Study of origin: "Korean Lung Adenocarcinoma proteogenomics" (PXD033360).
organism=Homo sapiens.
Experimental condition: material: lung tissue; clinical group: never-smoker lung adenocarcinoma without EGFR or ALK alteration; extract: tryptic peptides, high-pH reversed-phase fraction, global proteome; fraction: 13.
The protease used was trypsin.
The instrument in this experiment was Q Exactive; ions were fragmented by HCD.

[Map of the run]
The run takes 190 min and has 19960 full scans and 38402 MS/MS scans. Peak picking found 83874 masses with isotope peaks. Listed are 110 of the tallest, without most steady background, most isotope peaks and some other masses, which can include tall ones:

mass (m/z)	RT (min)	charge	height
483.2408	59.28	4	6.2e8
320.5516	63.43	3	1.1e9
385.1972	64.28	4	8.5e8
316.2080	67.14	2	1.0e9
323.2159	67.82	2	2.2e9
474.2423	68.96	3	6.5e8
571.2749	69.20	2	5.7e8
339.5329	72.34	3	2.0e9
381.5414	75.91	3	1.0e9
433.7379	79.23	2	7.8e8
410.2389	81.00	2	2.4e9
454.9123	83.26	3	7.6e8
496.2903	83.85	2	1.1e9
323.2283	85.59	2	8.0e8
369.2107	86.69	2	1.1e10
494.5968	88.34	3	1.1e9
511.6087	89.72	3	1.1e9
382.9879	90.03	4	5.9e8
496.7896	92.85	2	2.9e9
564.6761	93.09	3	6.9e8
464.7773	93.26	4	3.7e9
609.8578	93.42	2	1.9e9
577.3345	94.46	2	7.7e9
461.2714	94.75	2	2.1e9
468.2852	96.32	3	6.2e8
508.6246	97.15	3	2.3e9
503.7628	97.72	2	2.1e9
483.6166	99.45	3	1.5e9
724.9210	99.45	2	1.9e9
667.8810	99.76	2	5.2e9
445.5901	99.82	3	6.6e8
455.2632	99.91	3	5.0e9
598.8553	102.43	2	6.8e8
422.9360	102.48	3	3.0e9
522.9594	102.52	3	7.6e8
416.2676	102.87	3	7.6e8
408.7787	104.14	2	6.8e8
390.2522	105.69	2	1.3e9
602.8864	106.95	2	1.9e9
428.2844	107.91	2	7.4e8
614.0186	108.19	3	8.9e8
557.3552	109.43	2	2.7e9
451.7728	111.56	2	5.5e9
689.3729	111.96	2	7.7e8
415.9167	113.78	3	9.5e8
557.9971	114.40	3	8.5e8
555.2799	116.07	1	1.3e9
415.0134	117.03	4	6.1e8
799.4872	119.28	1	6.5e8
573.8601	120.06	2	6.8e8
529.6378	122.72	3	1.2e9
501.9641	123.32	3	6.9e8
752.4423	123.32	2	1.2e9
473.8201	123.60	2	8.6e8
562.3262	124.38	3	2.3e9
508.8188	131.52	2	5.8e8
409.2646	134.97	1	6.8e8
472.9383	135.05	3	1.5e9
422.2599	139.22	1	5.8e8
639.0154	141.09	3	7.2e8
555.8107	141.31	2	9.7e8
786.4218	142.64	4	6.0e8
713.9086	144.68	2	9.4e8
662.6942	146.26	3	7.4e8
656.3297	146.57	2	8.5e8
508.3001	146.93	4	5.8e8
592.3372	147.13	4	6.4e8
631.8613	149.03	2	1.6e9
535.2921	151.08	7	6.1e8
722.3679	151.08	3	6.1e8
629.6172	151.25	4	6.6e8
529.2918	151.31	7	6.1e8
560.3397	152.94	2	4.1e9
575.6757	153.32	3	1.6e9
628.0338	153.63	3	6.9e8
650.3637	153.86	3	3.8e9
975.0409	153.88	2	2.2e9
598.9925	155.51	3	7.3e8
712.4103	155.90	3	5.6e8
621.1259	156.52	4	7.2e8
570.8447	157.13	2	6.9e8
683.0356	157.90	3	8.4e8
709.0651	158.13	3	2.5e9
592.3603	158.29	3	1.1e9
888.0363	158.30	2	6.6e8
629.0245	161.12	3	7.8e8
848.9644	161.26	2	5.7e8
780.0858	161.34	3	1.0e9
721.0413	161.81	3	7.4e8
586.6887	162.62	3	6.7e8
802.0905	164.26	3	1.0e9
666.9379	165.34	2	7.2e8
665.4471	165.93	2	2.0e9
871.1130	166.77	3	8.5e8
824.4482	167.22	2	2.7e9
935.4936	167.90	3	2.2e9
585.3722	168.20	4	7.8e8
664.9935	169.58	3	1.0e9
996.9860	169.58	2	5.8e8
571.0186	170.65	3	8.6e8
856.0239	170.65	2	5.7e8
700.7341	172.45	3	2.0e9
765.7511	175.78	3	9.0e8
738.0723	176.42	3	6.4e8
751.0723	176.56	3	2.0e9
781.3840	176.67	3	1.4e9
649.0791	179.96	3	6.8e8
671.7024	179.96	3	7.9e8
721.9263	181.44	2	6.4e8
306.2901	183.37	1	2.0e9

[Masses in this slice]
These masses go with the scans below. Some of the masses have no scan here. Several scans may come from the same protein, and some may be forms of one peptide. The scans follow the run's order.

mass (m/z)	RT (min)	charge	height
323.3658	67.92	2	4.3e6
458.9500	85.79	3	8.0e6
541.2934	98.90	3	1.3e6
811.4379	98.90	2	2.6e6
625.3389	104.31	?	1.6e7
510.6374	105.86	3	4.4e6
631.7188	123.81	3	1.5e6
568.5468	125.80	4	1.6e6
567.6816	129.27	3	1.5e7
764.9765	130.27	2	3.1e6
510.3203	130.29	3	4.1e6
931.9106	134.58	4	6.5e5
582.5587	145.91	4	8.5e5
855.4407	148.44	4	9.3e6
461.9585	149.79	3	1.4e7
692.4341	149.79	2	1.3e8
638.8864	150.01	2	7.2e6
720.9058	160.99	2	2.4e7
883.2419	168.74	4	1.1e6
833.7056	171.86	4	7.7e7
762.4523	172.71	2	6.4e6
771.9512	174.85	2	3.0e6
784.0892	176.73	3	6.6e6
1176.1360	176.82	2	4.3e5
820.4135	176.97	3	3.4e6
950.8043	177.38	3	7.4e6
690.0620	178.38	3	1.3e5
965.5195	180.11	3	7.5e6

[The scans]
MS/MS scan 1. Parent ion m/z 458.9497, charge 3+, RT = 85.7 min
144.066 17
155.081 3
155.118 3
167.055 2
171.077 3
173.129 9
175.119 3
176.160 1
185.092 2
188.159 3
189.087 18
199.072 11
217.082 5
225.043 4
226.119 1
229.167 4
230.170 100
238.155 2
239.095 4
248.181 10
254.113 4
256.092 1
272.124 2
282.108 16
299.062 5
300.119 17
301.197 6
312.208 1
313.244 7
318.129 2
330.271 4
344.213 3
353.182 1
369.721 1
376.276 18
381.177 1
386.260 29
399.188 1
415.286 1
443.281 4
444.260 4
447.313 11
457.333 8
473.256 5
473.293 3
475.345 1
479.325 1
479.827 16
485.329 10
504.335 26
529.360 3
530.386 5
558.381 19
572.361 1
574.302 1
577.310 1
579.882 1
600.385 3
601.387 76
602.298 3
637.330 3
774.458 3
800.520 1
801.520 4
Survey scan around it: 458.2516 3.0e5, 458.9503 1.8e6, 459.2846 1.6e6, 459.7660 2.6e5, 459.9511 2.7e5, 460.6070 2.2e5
Labelled peaks:
y1 +K(+229.16): 376.276
y2 +A: 447.313
y3 +G: 504.335
y4 +P: 601.387
y4^2: 301.197
y5^2 +K(+229.16): 479.827
y6^2 +V: 529.360
y7^2 +T: 579.882
b2 +DT: 217.082
b3 +T: 318.129
b5 +VK(+229.16): 774.458
b2-H2O: 199.072
b3-H2O: 300.119
b4-H2O: 399.188
a2: 189.087
PGA internal: 226.119
TVK(+229.16) internal: 558.381
whole tag: 230.170
Peptide: DTTVK(+229.16)PGAK(+229.16) - firm
Protein: Anterior gradient protein 2 homolog (AGR2, O95994)

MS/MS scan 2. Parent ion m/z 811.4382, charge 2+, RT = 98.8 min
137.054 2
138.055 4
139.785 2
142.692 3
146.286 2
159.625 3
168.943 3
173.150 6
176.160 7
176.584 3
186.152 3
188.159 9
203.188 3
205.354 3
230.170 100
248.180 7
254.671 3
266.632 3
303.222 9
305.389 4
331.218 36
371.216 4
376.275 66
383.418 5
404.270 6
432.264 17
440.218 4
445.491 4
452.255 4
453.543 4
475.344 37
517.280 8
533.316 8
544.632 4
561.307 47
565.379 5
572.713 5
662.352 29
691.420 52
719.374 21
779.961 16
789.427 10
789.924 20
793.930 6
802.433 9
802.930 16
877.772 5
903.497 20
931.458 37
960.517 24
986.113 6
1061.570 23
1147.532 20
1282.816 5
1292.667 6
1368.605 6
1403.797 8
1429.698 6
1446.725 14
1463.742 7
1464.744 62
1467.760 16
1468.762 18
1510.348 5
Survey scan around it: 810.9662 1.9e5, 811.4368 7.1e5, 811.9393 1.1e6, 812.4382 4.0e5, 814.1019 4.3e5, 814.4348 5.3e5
Labelled peaks:
y1 +K(+229.16): 376.275
y2 +V: 475.344
y4 +SE: 691.420
y6 +PD: 903.497
y6^2: 452.255
y7 +G: 960.517
y8 +T: 1061.570
b1 +(+229.16)-T: 331.218
b2 +T: 432.264
b3 +E: 561.307
b4 +T: 662.352
b5 +G: 719.374
b7 +PD: 931.458
b9 +SE: 1147.532
y5-NH3: 789.427
a1: 303.222
a2: 404.270
a3: 533.316
precursor-H2O^2: 802.433
precursor-NH3^2: 802.930
whole tag: 230.170
Peptide: (+229.16)-TTETGPDSEVK(+229.16) - firm
Protein: Band 4.1-like protein 1 (EPB41L1, Q9H4G0)

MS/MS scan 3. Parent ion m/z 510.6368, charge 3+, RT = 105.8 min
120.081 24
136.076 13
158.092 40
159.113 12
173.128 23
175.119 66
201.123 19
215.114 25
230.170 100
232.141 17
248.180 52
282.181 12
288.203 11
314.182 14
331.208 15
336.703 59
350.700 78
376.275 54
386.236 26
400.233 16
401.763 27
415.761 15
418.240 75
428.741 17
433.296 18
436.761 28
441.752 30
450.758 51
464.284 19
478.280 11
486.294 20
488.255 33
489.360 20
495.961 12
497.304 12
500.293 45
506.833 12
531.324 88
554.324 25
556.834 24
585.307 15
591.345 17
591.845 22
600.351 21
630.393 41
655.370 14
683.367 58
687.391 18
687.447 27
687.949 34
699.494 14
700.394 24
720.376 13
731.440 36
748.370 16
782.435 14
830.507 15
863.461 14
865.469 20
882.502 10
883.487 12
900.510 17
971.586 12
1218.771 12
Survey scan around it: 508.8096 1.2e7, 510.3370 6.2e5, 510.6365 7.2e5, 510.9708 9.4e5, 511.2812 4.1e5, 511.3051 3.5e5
Labelled peaks:
y1 +R: 175.119
y2 +G: 232.141
y3 +V: 331.208
y4 +S: 418.240
y5 +L: 531.324
y6 +V: 630.393
y7 +T: 731.440
y8 +V: 830.507
y8^2: 415.761
b4: 700.394
b4^2: 350.700
b5^2 +V: 400.233
b6 +T: 900.510
b6^2: 450.758
b7^2 +V: 500.293
b8^2 +L: 556.834
b9^2 +S: 600.351
y1-NH3: 158.092
y2-NH3: 215.114
y3-NH3: 314.182
b2-NH3: 497.304
b3-NH3: 554.324
b4-NH3: 683.367
b5-NH3: 782.435
b6-H2O: 882.502
b6-NH3: 883.487
b6-H2O^2: 441.752
b9-H2O^2: 591.345
VT-CO internal: 173.128
VT internal: 201.123
whole tag: 230.170
b9-H2O^2 13C: 591.845
Peptide: (+229.16)-RQGEVTVLSVGR - firm
Protein: RELT-like protein 1 (RELL1, Q8IUW5)

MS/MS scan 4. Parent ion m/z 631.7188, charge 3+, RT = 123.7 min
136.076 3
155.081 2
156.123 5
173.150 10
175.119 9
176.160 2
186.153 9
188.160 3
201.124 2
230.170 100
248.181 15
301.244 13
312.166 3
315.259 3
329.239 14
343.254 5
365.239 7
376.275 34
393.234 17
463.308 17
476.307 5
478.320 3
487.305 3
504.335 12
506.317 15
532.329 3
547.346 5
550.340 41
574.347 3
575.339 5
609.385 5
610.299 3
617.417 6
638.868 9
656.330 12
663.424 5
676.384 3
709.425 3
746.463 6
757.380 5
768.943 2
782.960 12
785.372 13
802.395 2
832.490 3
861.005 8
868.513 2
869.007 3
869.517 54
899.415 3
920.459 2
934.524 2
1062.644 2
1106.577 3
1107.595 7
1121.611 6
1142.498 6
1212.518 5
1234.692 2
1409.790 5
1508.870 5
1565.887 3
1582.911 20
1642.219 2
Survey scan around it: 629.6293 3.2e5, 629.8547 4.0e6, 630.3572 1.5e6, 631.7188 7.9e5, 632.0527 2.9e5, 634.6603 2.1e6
Labelled peaks:
y1 +K(+229.16): 376.275
y2 +Q: 504.335
y3 +I: 617.417
y4 +E: 746.463
y6^2 +NK(+229.16): 609.385
y8^2 +AE: 709.425
y9^2 +F: 782.960
b1 +(+229.16)-V: 329.239
b2 +F: 476.307
b3 +A: 547.346
b4 +E: 676.384
b6^2 +NK(+229.16): 574.347
b7^2 +E: 638.868
y2-NH3: 487.305
a1: 301.244
whole tag: 230.170
Peptide: (+229.16)-VFAENK(+229.16)EIQK(+229.16) - firm
Protein: Anterior gradient protein 2 homolog (AGR2, O95994)

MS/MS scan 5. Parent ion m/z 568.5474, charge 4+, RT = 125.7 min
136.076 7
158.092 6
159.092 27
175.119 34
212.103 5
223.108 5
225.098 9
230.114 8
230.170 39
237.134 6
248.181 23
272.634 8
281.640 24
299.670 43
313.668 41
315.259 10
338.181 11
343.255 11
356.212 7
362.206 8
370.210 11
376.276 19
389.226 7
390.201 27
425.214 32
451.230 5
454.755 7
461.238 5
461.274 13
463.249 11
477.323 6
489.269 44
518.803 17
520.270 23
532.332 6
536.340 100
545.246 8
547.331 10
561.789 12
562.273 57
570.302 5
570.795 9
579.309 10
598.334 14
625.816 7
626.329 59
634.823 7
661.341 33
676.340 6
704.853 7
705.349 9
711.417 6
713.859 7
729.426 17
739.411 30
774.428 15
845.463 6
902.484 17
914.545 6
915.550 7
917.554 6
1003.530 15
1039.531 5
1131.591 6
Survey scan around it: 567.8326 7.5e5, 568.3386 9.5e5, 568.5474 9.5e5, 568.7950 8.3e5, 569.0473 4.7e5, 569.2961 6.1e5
Labelled peaks:
y1 +R: 175.119
y2 +Y: 338.181
y3 +S: 425.214
y4 +H: 562.273
y4^2: 281.640
y5 +V: 661.341
y6 +L: 774.428
y7 +A: 845.463
y8 +G: 902.484
y9 +T: 1003.530
y10 +Q: 1131.591
b1 +(+229.16)-C(+57.02): 390.201
b2 +V: 489.269
b3 +H: 626.329
b3^2: 313.668
b4 +I: 739.411
b4^2: 370.210
b5^2 +W: 463.249
b6 +N: 1039.531
b6^2: 520.270
b7^2 +T: 570.795
b8^2 +Q: 634.823
b10^2 +TG: 713.859
y1-NH3: 158.092
y4-NH3: 545.246
y4-H2O^2: 272.634
b7-H2O^2: 561.789
b8-H2O^2: 625.816
b9-H2O^2: 676.340
b10-H2O^2: 704.853
b10-NH3^2: 705.349
a1: 362.206
a2: 461.274
a3: 598.334
a4: 711.417
TQ-H2O internal: 212.103
HS internal: 225.098
TQ internal: 230.114
VH internal: 237.134
immonium Y: 136.076
immonium W: 159.092
whole tag: 230.170
Peptide: (+229.16)-C(+57.02)VHIWNTQTGALVHSYR - firm
Protein: F-box-like/WD repeat-containing protein TBL1XR1 (TBL1XR1, Q9BZK7)

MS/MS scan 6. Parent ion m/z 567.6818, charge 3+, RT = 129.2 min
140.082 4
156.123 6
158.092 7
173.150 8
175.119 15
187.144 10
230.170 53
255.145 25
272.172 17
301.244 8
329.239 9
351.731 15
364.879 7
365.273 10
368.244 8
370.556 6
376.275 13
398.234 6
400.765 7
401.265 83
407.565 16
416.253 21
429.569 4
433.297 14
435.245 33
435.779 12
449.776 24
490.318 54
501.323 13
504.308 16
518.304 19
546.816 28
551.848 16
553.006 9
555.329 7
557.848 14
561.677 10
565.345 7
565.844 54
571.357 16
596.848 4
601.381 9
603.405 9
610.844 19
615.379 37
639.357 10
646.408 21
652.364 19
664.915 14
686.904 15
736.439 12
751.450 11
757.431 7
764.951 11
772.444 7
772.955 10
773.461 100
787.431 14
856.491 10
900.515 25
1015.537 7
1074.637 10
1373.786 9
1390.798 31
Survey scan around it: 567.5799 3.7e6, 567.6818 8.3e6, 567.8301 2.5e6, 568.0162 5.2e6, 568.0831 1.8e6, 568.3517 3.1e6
Labelled peaks:
y1 +R: 175.119
y2 +P: 272.172
y5 +VVT: 571.357
y7 +SE: 787.431
y8 +I: 900.515
y9 +D: 1015.537
y10^2 +K(+229.16): 686.904
b1 +(+229.16)-V: 329.239
b3^2 +K(+229.16)D: 401.265
b5^2 +IS: 501.323
b6^2 +E: 565.844
b7^2 +V: 615.379
b8^2 +V: 664.915
y1-NH3: 158.092
y2-NH3: 255.145
a1: 301.244
precursor-H2O^3: 561.677
whole tag: 230.170
Peptide: (+229.16)-VK(+229.16)DISEVVTPR - firm
Protein: Complement factor B (CFB, P00751)

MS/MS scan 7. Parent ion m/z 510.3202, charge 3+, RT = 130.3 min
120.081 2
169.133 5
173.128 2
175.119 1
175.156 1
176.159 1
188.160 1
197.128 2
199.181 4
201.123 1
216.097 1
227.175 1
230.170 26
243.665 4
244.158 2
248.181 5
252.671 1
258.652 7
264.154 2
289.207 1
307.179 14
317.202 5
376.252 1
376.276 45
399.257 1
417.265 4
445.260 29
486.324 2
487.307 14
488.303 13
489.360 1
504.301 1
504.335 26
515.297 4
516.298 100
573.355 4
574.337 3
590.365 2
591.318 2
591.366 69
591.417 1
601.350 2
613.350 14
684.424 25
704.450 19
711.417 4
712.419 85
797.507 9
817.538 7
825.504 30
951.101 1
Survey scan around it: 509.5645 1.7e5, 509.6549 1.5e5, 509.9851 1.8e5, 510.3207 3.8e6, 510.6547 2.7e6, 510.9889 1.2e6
Labelled peaks:
y1 +K(+229.16): 376.276
y2 +Q: 504.335
y2^2: 252.671
y3 +S: 591.366
y4 +L: 704.450
y5 +L: 817.538
b1 +(+229.16)-S: 317.202
b2 +Q: 445.260
b3 +A: 516.298
b4 +P: 613.350
b5 +V: 712.419
b6 +L: 825.504
y2-H2O: 486.324
y2-NH3: 487.307
y2-NH3^2: 244.158
y3-H2O: 573.355
y3-NH3: 574.337
a1: 289.207
a2: 417.265
a3: 488.303
a5: 684.424
a6: 797.507
PV-CO internal: 169.133
LS-CO internal: 173.128
PV internal: 197.128
LL-CO internal: 199.181
LS internal: 201.123
SQ internal: 216.097
LL internal: 227.175
whole tag: 230.170
Peptide: (+229.16)-SQAPVLLSQK(+229.16) - firm
Protein: Probable ATP-dependent RNA helicase DDX60 (DDX60, Q8IY21)

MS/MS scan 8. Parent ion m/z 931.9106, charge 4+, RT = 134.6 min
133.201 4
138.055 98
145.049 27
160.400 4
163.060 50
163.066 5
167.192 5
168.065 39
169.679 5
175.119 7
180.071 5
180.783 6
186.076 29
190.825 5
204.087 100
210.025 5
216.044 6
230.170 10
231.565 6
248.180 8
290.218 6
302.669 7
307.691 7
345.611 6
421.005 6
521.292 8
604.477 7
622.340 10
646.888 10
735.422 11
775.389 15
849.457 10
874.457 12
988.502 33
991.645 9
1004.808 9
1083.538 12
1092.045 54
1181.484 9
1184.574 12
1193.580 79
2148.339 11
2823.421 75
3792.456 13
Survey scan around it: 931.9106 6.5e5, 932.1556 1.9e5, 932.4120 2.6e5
Labelled peaks:
y1 +R: 175.119
y6: 775.389
y7 +V: 874.457
y8 +N: 988.502
b2 +(+229.16)-YQ: 521.292
b3 +T: 622.340
b4 +L: 735.422
HexNAc fragment: 138.055
HexNAc-2H2O: 168.065
HexNAc-H2O: 186.076
HexNAc: 204.087
Y0^2: 1092.045
Y1^2: 1193.580
whole tag: 230.170
Peptide: (+229.16)-YQTLN(+1540.53)C(+57.02)SVNVNC(+57.02)VNIR as its M+1 isotope - good
Protein: Integrin alpha-6 (ITGA6, P23229)

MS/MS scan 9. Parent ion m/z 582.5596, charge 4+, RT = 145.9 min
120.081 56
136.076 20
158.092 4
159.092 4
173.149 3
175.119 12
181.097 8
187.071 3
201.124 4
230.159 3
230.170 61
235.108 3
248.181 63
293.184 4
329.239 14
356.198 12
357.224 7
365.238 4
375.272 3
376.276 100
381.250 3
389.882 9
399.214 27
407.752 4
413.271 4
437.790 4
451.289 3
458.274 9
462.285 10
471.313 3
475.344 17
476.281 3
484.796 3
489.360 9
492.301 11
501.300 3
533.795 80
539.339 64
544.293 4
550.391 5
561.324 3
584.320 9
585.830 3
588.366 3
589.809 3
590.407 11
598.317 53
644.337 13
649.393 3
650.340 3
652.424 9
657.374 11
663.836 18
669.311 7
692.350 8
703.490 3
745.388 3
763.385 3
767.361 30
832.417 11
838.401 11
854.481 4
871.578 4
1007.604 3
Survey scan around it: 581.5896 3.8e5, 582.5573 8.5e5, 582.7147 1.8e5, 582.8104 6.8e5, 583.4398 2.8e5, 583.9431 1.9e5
Labelled peaks:
y1 +K(+229.16): 376.276
y2 +Y: 539.339
y3 +I: 652.424
y5 +SD: 854.481
b2 +(+229.16)-RD: 501.300
b5^2 +LIS: 407.752
b6^2 +H: 476.281
b7^2 +D: 533.795
b7^3: 356.198
b8^2 +E: 598.317
b8^3: 399.214
b9^2 +M: 663.836
b12^2 +FSD: 838.401
b8-NH3^2: 589.809
IS internal: 201.124
FS internal: 235.108
immonium F: 120.081
immonium Y: 136.076
whole tag: 230.170
Peptide: (+229.16)-RDLISHDEMFSDIYK(+229.16) - firm
Protein: Translationally-controlled tumor protein (TPT1, P13693)

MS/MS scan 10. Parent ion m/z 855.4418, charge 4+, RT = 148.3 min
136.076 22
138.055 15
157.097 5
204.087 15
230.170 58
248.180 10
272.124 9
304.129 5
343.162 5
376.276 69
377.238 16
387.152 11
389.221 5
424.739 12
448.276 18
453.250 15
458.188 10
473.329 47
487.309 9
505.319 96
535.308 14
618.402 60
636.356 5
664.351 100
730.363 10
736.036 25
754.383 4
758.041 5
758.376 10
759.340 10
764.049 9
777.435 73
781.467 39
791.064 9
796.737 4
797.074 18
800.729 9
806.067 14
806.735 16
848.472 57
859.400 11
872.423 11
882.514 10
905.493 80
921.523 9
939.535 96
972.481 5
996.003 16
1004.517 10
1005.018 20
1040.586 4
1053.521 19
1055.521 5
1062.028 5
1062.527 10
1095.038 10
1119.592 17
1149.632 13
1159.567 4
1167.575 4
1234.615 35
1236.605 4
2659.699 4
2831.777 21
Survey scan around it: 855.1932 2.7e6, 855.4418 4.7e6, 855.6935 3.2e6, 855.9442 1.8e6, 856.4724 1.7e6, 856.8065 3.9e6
Labelled peaks:
y1 +K(+229.16): 376.276
y2 +E: 505.319
y3 +I: 618.402
y4 +Y: 781.467
y5 +T: 882.514
y6 +G: 939.535
b1 +(+229.16)-F: 377.238
b2 +A: 448.276
b3 +S: 535.308
b4 +E: 664.351
b5 +I: 777.435
b6 +A: 848.472
b7 +G: 905.493
b9 +VD: 1119.592
b10 +D: 1234.615
b18^2: 996.003
b19^2 +D: 1053.521
y2-H2O: 487.309
y6-H2O: 921.523
y8-NH3: 1149.632
a4: 636.356
GV internal: 157.097
GVD internal: 272.124
AGVD internal: 343.162
GVDD internal: 387.152
immonium Y: 136.076
whole tag: 230.170
Peptide: (+229.16)-FASEIAGVDDLGTTGRGNDM(+15.99)QVGTYIEK(+229.16) - good
Protein: NADH-ubiquinone oxidoreductase 75 kDa subunit, mitochondrial (NDUFS1, P28331)

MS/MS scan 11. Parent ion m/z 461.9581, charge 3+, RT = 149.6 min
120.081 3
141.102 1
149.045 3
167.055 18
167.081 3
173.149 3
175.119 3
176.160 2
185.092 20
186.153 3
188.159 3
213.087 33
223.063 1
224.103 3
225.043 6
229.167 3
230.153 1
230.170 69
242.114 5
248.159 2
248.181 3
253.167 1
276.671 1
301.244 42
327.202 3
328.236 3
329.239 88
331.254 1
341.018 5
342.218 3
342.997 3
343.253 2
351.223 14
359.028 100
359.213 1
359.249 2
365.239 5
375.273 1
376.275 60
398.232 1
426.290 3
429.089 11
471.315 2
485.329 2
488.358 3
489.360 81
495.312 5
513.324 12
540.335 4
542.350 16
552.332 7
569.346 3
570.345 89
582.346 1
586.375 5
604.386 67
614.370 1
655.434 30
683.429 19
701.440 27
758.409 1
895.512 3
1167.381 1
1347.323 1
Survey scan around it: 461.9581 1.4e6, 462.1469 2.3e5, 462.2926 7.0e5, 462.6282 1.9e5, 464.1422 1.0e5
Labelled peaks:
y1 +K(+229.16): 376.275
y2 +L: 489.360
y3 +D: 604.386
y4 +P: 701.440
y4^2: 351.223
b1 +(+229.16)-V: 329.239
b2 +P: 426.290
b3 +S: 513.324
b4 +G: 570.345
b5 +L: 683.429
b7 +PD: 895.512
y1-NH3: 359.249
y3-H2O: 586.375
y4-H2O^2: 342.218
b3-H2O: 495.312
b4-H2O: 552.332
a1: 301.244
a3: 485.329
a4: 542.350
a5: 655.434
PS-H2O internal: 167.081
PS internal: 185.092
PD internal: 213.087
PSG-H2O internal: 224.103
PSG internal: 242.114
whole tag: 230.170
Peptide: (+229.16)-VPSGLPDLK(+229.16) - firm
Protein: Biglycan (BGN, P21810)

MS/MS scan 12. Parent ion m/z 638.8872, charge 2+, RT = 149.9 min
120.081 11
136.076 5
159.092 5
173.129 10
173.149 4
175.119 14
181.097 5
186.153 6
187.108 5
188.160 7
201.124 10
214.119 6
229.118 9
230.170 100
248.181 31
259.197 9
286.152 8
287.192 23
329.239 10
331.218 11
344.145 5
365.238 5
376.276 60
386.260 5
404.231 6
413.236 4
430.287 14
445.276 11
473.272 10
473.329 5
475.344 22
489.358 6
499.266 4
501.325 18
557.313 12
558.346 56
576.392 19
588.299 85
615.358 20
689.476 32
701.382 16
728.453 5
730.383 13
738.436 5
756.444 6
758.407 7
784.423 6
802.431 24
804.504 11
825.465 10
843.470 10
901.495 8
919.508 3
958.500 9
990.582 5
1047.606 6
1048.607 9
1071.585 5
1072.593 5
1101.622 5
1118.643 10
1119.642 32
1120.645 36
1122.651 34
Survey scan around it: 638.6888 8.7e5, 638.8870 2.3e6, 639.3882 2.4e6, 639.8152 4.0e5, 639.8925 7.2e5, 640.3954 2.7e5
Labelled peaks:
y1 +K(+229.16): 376.276
y2 +V: 475.344
y3 +T: 576.392
y4 +L: 689.476
y5 +D: 804.504
y6 +W: 990.582
b1 +(+229.16)-G: 287.192
b2 +W: 473.272
b3 +D: 588.299
b4 +L: 701.382
b5 +T: 802.431
b6 +V: 901.495
b5-H2O: 784.423
a1: 259.197
a2: 445.276
immonium W: 159.092
whole tag: 230.170
Peptide: (+229.16)-GWDLTVK(+229.16) - firm
Protein: Ubiquitin-like protein ISG15 (ISG15, P05161)

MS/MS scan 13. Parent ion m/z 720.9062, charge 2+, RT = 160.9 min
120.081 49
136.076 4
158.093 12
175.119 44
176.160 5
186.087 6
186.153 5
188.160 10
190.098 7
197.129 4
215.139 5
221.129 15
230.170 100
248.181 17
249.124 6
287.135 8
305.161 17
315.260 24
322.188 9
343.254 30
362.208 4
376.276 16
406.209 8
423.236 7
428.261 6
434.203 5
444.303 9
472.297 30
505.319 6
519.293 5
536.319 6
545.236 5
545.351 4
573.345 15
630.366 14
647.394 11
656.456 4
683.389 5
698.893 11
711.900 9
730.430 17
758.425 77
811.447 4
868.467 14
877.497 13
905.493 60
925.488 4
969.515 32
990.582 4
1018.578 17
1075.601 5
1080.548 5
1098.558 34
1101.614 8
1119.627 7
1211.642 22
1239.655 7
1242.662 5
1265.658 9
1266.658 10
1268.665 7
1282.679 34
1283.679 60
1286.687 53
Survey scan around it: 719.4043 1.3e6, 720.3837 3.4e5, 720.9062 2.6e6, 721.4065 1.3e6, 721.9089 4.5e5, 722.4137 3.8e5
Labelled peaks:
y1 +R: 175.119
y2 +F: 322.188
y3 +T: 423.236
y4 +L: 536.319
y5 +F: 683.389
y6 +Q: 811.447
y7 +G: 868.467
y8 +T: 969.515
y9 +E: 1098.558
b1 +(+229.16)-L: 343.254
b2 +E: 472.297
b3 +T: 573.345
b4 +G: 630.366
b5 +Q: 758.425
b6 +F: 905.493
b7 +L: 1018.578
b8 +T: 1119.627
y1-NH3: 158.093
y2-NH3: 305.161
y3-NH3: 406.209
y4-NH3: 519.293
y9-H2O: 1080.548
b8-H2O: 1101.614
a1: 315.260
a2: 444.303
a3: 545.351
a5: 730.430
a6: 877.497
a7: 990.582
precursor-H2O^2: 711.900
GQ internal: 186.087
LT-H2O internal: 197.129
LT internal: 215.139
TF-CO internal: 221.129
TF internal: 249.124
TGQ internal: 287.135
FLT internal: 362.208
TGQF internal: 434.203
immonium F: 120.081
whole tag: 230.170
Peptide: (+229.16)-LETGQFLTFR - firm
Protein: Ubiquitin-like modifier-activating enzyme 6 (UBA6, A0AVT1)

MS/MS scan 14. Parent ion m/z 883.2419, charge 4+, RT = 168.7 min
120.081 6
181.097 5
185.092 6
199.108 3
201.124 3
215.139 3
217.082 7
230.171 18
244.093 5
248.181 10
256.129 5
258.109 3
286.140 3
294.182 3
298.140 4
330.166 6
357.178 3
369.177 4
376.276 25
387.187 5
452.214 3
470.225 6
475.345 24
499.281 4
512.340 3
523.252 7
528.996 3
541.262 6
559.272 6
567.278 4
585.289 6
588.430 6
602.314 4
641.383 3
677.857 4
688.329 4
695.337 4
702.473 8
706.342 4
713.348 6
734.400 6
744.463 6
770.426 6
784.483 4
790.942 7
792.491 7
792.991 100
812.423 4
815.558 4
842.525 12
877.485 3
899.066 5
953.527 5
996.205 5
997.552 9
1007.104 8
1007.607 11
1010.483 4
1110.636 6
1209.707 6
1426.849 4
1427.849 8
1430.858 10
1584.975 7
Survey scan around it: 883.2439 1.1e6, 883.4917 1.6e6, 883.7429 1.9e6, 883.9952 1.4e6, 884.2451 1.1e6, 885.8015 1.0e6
Labelled peaks:
y1 +K(+229.16): 376.276
y2 +V: 475.345
y3 +I: 588.430
y4 +N: 702.473
y5 +L: 815.558
y9^2: 744.463
y10 +P: 1584.975
y10^2: 792.991
y10^3: 528.996
y11^2 +V: 842.525
y12^2 +L: 899.066
y14^2 +SE: 1007.104
b3 +ADV: 286.140
b4 +T: 387.187
b6 +TA: 559.272
b7 +F: 706.342
y10-NH3^2: 784.483
b4-H2O: 369.177
b5-H2O: 470.225
b6-H2O: 541.262
b7-H2O: 688.329
PT-H2O internal: 181.097
PT internal: 199.108
VT internal: 201.124
TL internal: 215.139
TD internal: 217.082
DQ internal: 244.093
SEL internal: 330.166
ELN internal: 357.178
PGK(+229.16) internal: 512.340
PTLGTD internal: 585.289
PGK(+229.16)E internal: 641.383
PGK(+229.16)EE internal: 770.426
immonium F: 120.081
whole tag: 230.171
y14^2 13C: 1007.607
Peptide: ADVTTAFPTLGTDQVSELVPGK(+229.16)EELNIVK(+229.16) - firm
Protein: Eukaryotic translation initiation factor 2D (EIF2D, P41214)

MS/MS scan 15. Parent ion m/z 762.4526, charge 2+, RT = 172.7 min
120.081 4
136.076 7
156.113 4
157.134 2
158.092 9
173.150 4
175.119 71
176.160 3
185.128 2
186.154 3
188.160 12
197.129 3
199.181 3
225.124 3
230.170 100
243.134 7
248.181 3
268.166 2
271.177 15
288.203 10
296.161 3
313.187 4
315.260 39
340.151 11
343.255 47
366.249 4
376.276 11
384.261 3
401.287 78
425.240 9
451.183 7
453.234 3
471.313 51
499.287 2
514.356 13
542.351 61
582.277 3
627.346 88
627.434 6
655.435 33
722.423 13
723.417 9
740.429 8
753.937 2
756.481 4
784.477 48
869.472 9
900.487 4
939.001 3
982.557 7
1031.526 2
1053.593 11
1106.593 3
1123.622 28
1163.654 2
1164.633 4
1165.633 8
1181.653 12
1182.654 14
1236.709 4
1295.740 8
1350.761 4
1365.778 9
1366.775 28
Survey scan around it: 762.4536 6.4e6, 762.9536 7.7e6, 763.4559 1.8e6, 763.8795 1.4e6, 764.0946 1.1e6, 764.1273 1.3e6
Labelled peaks:
y1 +R: 175.119
y2 +L: 288.203
y3 +L: 401.287
y5 +E(-18.01)D: 627.346
y6 +L: 740.429
y7 +E: 869.472
y8 +I: 982.557
y9 +A: 1053.593
y10 +Q: 1181.653
b1 +(+229.16)-I: 343.255
b2 +Q: 471.313
b3 +A: 542.351
b4 +I: 655.435
b5 +E: 784.477
b8 +LE(-18.01)D: 1123.622
b9 +L: 1236.709
y1-NH3: 158.092
y2-NH3: 271.177
y3-NH3: 384.261
y4-NH3: 499.287
y6-H2O: 722.423
y10-NH3: 1164.633
b8-NH3: 1106.593
a1: 315.260
a3: 514.356
a5: 756.481
precursor-NH3^2: 753.937
AI-CO internal: 157.134
AI internal: 185.128
LE(-18.01)-CO internal: 197.129
LE(-18.01) internal: 225.124
IE internal: 243.134
QAI internal: 313.187
LE(-18.01)D internal: 340.151
LE(-18.01)DL internal: 453.234
whole tag: 230.170
y10 13C: 1182.654
Peptide: (+229.16)-IQAIELE(-18.01)DLLR - fair; alternatively (+229.16)-IQAIELED(-18.01)LLR - speculative
Protein: Biglycan (BGN, P21810)

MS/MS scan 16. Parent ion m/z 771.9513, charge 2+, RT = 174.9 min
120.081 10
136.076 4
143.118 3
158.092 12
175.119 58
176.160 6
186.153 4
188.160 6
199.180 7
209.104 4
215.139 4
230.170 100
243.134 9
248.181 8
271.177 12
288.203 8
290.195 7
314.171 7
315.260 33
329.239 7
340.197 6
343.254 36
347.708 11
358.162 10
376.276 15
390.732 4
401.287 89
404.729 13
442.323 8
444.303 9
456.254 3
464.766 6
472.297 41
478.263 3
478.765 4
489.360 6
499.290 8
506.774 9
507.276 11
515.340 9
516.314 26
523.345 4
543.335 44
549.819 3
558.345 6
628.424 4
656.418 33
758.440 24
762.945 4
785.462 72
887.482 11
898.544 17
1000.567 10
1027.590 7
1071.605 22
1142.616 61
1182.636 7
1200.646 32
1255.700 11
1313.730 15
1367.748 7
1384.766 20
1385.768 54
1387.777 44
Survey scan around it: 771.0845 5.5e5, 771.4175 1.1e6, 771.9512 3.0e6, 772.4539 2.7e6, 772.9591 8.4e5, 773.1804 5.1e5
Labelled peaks:
y1 +R: 175.119
y2 +L: 288.203
y3 +L: 401.287
y4 +D: 516.314
y6 +LE: 758.440
y7 +E: 887.482
y8 +I: 1000.567
y9 +A: 1071.605
y10 +Q(+0.98): 1200.646
b1 +(+229.16)-I: 343.254
b2 +Q(+0.98): 472.297
b3 +A: 543.335
b4 +I: 656.418
b5 +E: 785.462
b6 +L: 898.544
b7 +E: 1027.590
b8 +D: 1142.616
b9 +L: 1255.700
y1-NH3: 158.092
y2-NH3: 271.177
y4-NH3: 499.290
y10-H2O: 1182.636
a1: 315.260
a2: 444.303
a3: 515.340
a4: 628.424
precursor-H2O^2: 762.945
IE-CO internal: 215.139
IE internal: 243.134
Q(+0.98)AI internal: 314.171
LED internal: 358.162
whole tag: 230.170
Peptide: (+229.16)-IQ(+0.98)AIELEDLLR - firm
Protein: Biglycan (BGN, P21810)

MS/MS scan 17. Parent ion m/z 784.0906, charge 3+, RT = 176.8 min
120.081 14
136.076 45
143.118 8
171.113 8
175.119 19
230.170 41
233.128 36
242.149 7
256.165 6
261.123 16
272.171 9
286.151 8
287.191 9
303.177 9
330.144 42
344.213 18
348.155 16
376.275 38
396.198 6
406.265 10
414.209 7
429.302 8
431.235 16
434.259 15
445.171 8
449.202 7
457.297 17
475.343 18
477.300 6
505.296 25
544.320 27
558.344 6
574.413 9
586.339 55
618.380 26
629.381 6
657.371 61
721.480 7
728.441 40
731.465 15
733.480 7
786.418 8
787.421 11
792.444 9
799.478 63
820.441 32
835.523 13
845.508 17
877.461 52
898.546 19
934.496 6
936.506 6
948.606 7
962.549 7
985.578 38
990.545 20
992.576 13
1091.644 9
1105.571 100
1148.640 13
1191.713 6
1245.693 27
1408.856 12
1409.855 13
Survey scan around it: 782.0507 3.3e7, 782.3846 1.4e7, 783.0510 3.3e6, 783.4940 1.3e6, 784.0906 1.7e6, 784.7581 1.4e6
Labelled peaks:
y1 +R: 175.119
y2 +Q: 303.177
y3 +Q: 431.235
y4 +L: 544.320
y6 +AI: 728.441
y7 +A: 799.478
y8 +V: 898.546
y9 +S: 985.578
y10 +Y: 1148.640
y11 +P: 1245.693
b1 +(+229.16)-N: 344.213
b2 +L: 457.297
b3 +E: 586.339
b4 +A: 657.371
b5 +Y: 820.441
b6 +G: 877.461
b7 +L: 990.545
b8 +D: 1105.571
y2-NH3: 286.151
y3-NH3: 414.209
a2: 429.302
a3: 558.344
a4: 629.381
a5: 792.444
a7: 962.549
GL-CO internal: 143.118
GL internal: 171.113
PY-CO internal: 233.128
LQ internal: 242.149
AAI internal: 256.165
PY internal: 261.123
PYS-H2O internal: 330.144
PYS internal: 348.155
YGLD internal: 449.202
immonium Y: 136.076
whole tag: 230.170
Peptide: (+229.16)-NLEAYGLDPYSVAAILQQR - firm
Protein: Eukaryotic translation initiation factor 2D (EIF2D, P41214)
Probably co-isolated: (+229.16)-GFALLNFVVK(+229.16), charge 2, m/z 783.50; its peaks: y1 376.275, b2 434.259, y2 475.343, b3 505.296, y3 574.413, b4 618.380, y4 721.480, b5 731.465, y5 835.523, b6 845.508, y6 948.606, b7 992.576, b8 1091.644

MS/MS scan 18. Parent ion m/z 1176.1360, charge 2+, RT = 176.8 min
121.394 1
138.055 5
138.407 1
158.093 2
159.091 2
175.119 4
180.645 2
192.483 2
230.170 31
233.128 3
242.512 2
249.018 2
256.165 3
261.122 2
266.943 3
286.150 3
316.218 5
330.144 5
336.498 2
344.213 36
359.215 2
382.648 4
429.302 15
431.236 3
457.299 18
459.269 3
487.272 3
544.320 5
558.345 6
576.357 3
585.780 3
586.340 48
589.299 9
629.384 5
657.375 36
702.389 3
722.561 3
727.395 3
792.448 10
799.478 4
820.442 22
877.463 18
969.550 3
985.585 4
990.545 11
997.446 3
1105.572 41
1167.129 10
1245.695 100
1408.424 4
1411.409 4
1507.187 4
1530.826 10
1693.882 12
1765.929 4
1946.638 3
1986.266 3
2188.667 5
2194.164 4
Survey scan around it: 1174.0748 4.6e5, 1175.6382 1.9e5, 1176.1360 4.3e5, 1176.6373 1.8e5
Labelled peaks:
y1 +R: 175.119
y3 +QQ: 431.236
y4 +L: 544.320
y7 +AAI: 799.478
y9 +SV: 985.585
y11 +PY: 1245.695
y14 +GLD: 1530.826
b1 +(+229.16)-N: 344.213
b2 +L: 457.299
b3 +E: 586.340
b4 +A: 657.375
b5 +Y: 820.442
b6 +G: 877.463
b7 +L: 990.545
b8 +D: 1105.572
y1-NH3: 158.093
y2-NH3: 286.150
a1: 316.218
a2: 429.302
a3: 558.345
a4: 629.384
a5: 792.448
precursor-NH3^2: 1167.129
PY-CO internal: 233.128
AAI internal: 256.165
PY internal: 261.122
PYSVAA internal: 589.299
whole tag: 230.170
Peptide: (+229.16)-NLEAYGLDPYSVAAILQQR as its M+1 isotope - firm
Protein: Eukaryotic translation initiation factor 2D (EIF2D, P41214)

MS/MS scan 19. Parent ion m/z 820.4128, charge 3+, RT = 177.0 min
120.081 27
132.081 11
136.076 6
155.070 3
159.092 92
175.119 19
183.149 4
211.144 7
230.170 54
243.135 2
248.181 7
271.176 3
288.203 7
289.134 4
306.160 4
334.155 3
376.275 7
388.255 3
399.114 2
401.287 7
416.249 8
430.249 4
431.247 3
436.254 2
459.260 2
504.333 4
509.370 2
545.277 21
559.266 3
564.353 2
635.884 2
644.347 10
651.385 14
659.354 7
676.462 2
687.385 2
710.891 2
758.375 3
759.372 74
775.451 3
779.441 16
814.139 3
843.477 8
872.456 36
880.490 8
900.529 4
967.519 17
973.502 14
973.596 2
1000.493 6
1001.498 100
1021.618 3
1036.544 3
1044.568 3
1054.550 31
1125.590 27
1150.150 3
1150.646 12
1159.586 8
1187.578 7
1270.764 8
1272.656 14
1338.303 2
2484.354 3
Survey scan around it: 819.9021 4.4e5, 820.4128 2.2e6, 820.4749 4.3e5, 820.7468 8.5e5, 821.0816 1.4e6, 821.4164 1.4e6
Labelled peaks:
y1 +R: 175.119
y2 +L: 288.203
y3 +I: 401.287
y4 +Y: 564.353
y5 +S: 651.385
y6 +Q: 779.441
y7 +T: 880.490
y8 +S: 967.519
y9 +S: 1054.550
y10 +A: 1125.590
y11 +F: 1272.656
b2 +(+229.16)-AE: 430.249
b3 +D: 545.277
b4 +V: 644.347
b5 +D: 759.372
b6 +L: 872.456
b7 +E: 1001.498
b8 +W: 1187.578
y2-NH3: 271.176
y9-H2O: 1036.544
a7: 973.502
a8: 1159.586
LE internal: 243.135
WF-CO internal: 306.160
WF internal: 334.155
immonium F: 120.081
immonium Y: 136.076
immonium W: 159.092
whole tag: 230.170
Peptide: (+229.16)-AEDVDLEWFASSTQSYILR - firm
Protein: Plexin-D1 (PLXND1, Q9Y4D7)

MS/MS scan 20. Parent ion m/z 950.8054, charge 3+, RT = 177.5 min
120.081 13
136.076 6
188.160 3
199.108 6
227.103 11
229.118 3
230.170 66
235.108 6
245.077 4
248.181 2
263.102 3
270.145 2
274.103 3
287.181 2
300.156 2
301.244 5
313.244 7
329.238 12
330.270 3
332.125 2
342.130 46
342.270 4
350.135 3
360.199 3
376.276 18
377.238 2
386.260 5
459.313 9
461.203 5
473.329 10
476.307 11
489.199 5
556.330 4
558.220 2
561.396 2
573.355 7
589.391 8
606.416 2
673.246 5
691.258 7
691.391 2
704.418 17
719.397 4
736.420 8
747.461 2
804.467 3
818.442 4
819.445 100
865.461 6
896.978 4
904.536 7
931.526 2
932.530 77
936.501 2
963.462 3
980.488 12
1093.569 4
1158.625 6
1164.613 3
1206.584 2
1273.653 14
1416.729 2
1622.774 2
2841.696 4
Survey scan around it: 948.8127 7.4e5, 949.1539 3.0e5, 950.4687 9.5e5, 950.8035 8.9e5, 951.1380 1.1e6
Labelled peaks:
y1 +K(+229.16): 376.276
b1 +(+229.16)-V: 329.238
b2 +F: 476.307
b3 +L: 589.391
b4 +D: 704.418
b5 +D: 819.445
b6 +L: 932.530
b8 +PE: 1158.625
b9 +D: 1273.653
b12 +FSD: 1622.774
y2-CH4SO: 459.313
y3-CH4SO: 573.355
y4-CH4SO: 736.420
y5-CH4SO: 865.461
y6-CH4SO: 980.488
y7-CH4SO: 1093.569
y8-CH4SO: 1164.613
a1: 301.244
a3: 561.396
a6: 904.536
PE-CO internal: 199.108
PE internal: 227.103
LD internal: 229.118
FS internal: 235.108
ED internal: 245.077
DF internal: 263.102
SDA internal: 274.103
DAL internal: 300.156
DFS-H2O internal: 332.125
PED internal: 342.130
DFS internal: 350.135
PEDF internal: 489.199
PEDFSD internal: 691.258
immonium F: 120.081
immonium Y: 136.076
whole tag: 230.170
Peptide: (+229.16)-VFLDDLPEDFSDALDEYNM(+15.99)K(+229.16) - good
Protein: Probable ATP-dependent RNA helicase DDX60 (DDX60, Q8IY21)

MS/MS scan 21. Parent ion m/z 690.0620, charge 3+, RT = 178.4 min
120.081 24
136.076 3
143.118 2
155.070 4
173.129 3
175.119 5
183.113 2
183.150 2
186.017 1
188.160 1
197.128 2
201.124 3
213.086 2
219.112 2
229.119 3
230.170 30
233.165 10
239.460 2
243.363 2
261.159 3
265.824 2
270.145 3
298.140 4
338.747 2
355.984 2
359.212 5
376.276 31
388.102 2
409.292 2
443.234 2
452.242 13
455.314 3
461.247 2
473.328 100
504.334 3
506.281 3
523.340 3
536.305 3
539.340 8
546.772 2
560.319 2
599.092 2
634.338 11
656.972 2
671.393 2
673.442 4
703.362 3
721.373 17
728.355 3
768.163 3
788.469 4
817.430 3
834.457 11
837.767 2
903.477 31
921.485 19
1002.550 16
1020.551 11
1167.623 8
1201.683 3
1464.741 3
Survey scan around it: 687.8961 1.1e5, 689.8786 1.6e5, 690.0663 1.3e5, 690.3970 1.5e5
Labelled peaks:
y1 +K(+229.16): 376.276
y2 +P: 473.328
y4 +SI: 673.442
y5 +D: 788.469
b1 +(+229.16)-E: 359.212
b2 +F: 506.281
b3 +Q: 634.338
b4 +S: 721.373
b5 +L: 834.457
b6 +S: 921.485
b7 +V: 1020.551
b8 +F: 1167.623
y2-H2O: 455.314
b4-H2O: 703.362
b5-NH3: 817.430
b6-H2O: 903.477
b7-H2O: 1002.550
SL-CO internal: 173.129
SL-H2O internal: 183.113
SL internal: 201.124
ID internal: 229.119
FI-CO internal: 233.165
FI internal: 261.159
immonium F: 120.081
whole tag: 230.170
Peptide: (+229.16)-EFQSLSVFIDSIPK(+229.16) - firm
Protein: Enkurin (ENKUR, Q8TC29)

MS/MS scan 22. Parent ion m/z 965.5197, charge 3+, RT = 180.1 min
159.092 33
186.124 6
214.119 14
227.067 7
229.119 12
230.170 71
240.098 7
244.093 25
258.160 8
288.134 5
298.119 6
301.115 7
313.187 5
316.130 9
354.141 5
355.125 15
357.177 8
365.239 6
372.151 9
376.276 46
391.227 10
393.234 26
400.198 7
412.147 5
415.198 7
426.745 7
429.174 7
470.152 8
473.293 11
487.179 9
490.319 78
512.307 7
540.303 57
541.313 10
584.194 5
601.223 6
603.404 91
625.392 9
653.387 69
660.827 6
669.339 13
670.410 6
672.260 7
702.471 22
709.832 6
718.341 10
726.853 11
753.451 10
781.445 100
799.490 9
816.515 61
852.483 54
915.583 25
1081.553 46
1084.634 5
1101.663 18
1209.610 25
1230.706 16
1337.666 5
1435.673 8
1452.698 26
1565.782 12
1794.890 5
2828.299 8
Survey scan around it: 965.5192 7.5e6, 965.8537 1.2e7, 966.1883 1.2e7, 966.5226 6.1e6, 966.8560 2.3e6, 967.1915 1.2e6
Labelled peaks:
y1 +K(+229.16): 376.276
y2 +N: 490.319
y3 +L: 603.404
y4 +V: 702.471
y5 +N: 816.515
y6 +V: 915.583
y7 +W: 1101.663
y8 +E: 1230.706
b1 +(+229.16)-Y: 393.234
b2 +F: 540.303
b3 +L: 653.387
b4 +Q: 781.445
b5 +A: 852.483
b7 +ND: 1081.553
b8 +Q: 1209.610
b9 +Q: 1337.666
b10 +D: 1452.698
b11 +L: 1565.782
y2-NH3: 473.293
y5-NH3: 799.490
y7-NH3: 1084.634
b10-NH3: 1435.673
a1: 365.239
a2: 512.307
a3: 625.392
a4: 753.451
VN-CO internal: 186.124
VN internal: 214.119
DL internal: 229.119
DQ internal: 244.093
EW-CO internal: 288.134
EW-H2O internal: 298.119
AND internal: 301.115
LQA internal: 313.187
EW internal: 316.130
QDL internal: 357.177
DQQ internal: 372.151
WVN internal: 400.198
VEW internal: 415.198
QAND internal: 429.174
DQQD internal: 487.179
immonium W: 159.092
whole tag: 230.170
Peptide: (+229.16)-YFLQANDQQDLVEWVNVLNK(+229.16) - firm
Protein: Pleckstrin homology domain-containing family A member 1 (PLEKHA1, Q9HB21)

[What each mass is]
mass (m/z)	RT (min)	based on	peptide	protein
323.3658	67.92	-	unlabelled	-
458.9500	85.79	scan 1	DTTVK(+229.16)PGAK(+229.16)	AGR2
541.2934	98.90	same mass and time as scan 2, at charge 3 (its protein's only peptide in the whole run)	(+229.16)-TTETGPDSEVK(+229.16)	EPB41L1 (rests on one peptide)
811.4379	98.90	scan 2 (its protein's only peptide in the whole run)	(+229.16)-TTETGPDSEVK(+229.16)	EPB41L1 (rests on one peptide)
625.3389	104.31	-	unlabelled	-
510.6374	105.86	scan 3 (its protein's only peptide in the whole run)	(+229.16)-RQGEVTVLSVGR	RELL1 (rests on one peptide)
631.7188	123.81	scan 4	(+229.16)-VFAENK(+229.16)EIQK(+229.16)	AGR2
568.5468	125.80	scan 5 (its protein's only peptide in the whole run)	(+229.16)-C(+57.02)VHIWNTQTGALVHSYR	TBL1XR1 (rests on one peptide)
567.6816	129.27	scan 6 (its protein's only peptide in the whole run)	(+229.16)-VK(+229.16)DISEVVTPR	CFB (rests on one peptide)
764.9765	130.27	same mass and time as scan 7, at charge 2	(+229.16)-SQAPVLLSQK(+229.16)	DDX60
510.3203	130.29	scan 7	(+229.16)-SQAPVLLSQK(+229.16)	DDX60
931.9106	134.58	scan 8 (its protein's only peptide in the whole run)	(+229.16)-YQTLN(+1540.53)C(+57.02)SVNVNC(+57.02)VNIR as its M+1 isotope	ITGA6 (rests on one peptide)
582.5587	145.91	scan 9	(+229.16)-RDLISHDEMFSDIYK(+229.16)	TPT1
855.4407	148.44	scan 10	(+229.16)-FASEIAGVDDLGTTGRGNDM(+15.99)QVGTYIEK(+229.16)	NDUFS1
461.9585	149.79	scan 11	(+229.16)-VPSGLPDLK(+229.16)	BGN
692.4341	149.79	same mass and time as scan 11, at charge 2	(+229.16)-VPSGLPDLK(+229.16)	BGN
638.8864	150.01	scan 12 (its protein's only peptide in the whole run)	(+229.16)-GWDLTVK(+229.16)	ISG15 (rests on one peptide)
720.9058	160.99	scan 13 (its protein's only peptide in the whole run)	(+229.16)-LETGQFLTFR	UBA6 (rests on one peptide)
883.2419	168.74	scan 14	ADVTTAFPTLGTDQVSELVPGK(+229.16)EELNIVK(+229.16)	EIF2D
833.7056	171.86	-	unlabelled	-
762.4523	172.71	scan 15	(+229.16)-IQAIELE(-18.01)DLLR (site uncertain)	BGN
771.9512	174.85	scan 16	(+229.16)-IQ(+0.98)AIELEDLLR	BGN
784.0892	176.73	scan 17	(+229.16)-NLEAYGLDPYSVAAILQQR	EIF2D
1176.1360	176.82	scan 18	(+229.16)-NLEAYGLDPYSVAAILQQR as its M+1 isotope	EIF2D
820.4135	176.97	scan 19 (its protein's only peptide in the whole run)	(+229.16)-AEDVDLEWFASSTQSYILR	PLXND1 (rests on one peptide)
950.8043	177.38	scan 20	(+229.16)-VFLDDLPEDFSDALDEYNM(+15.99)K(+229.16)	DDX60
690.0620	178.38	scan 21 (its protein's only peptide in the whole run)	(+229.16)-EFQSLSVFIDSIPK(+229.16)	ENKUR (rests on one peptide)
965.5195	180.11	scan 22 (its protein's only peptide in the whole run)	(+229.16)-YFLQANDQQDLVEWVNVLNK(+229.16)	PLEKHA1 (rests on one peptide)

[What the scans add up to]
- Scans 1 and 4: 2 peptides of Anterior gradient protein 2 homolog (AGR2, O95994). These scans cover residues 22-30 and 90-99 of its 175 residues.
- Scans 7 and 20: 2 peptides of Probable ATP-dependent RNA helicase DDX60 (DDX60, Q8IY21). These scans cover residues 1512-1531 and 1619-1628 of its 1712 residues.
- Scans 11, 15 and 16: 2 peptides of Biglycan (BGN, P21810). These scans cover residues 241-251 and 292-300 of its 368 residues.
- Scans 14, 17 and 18: 2 peptides of Eukaryotic translation initiation factor 2D (EIF2D, P41214). These scans cover residues 24-52 and 509-527 of its 584 residues.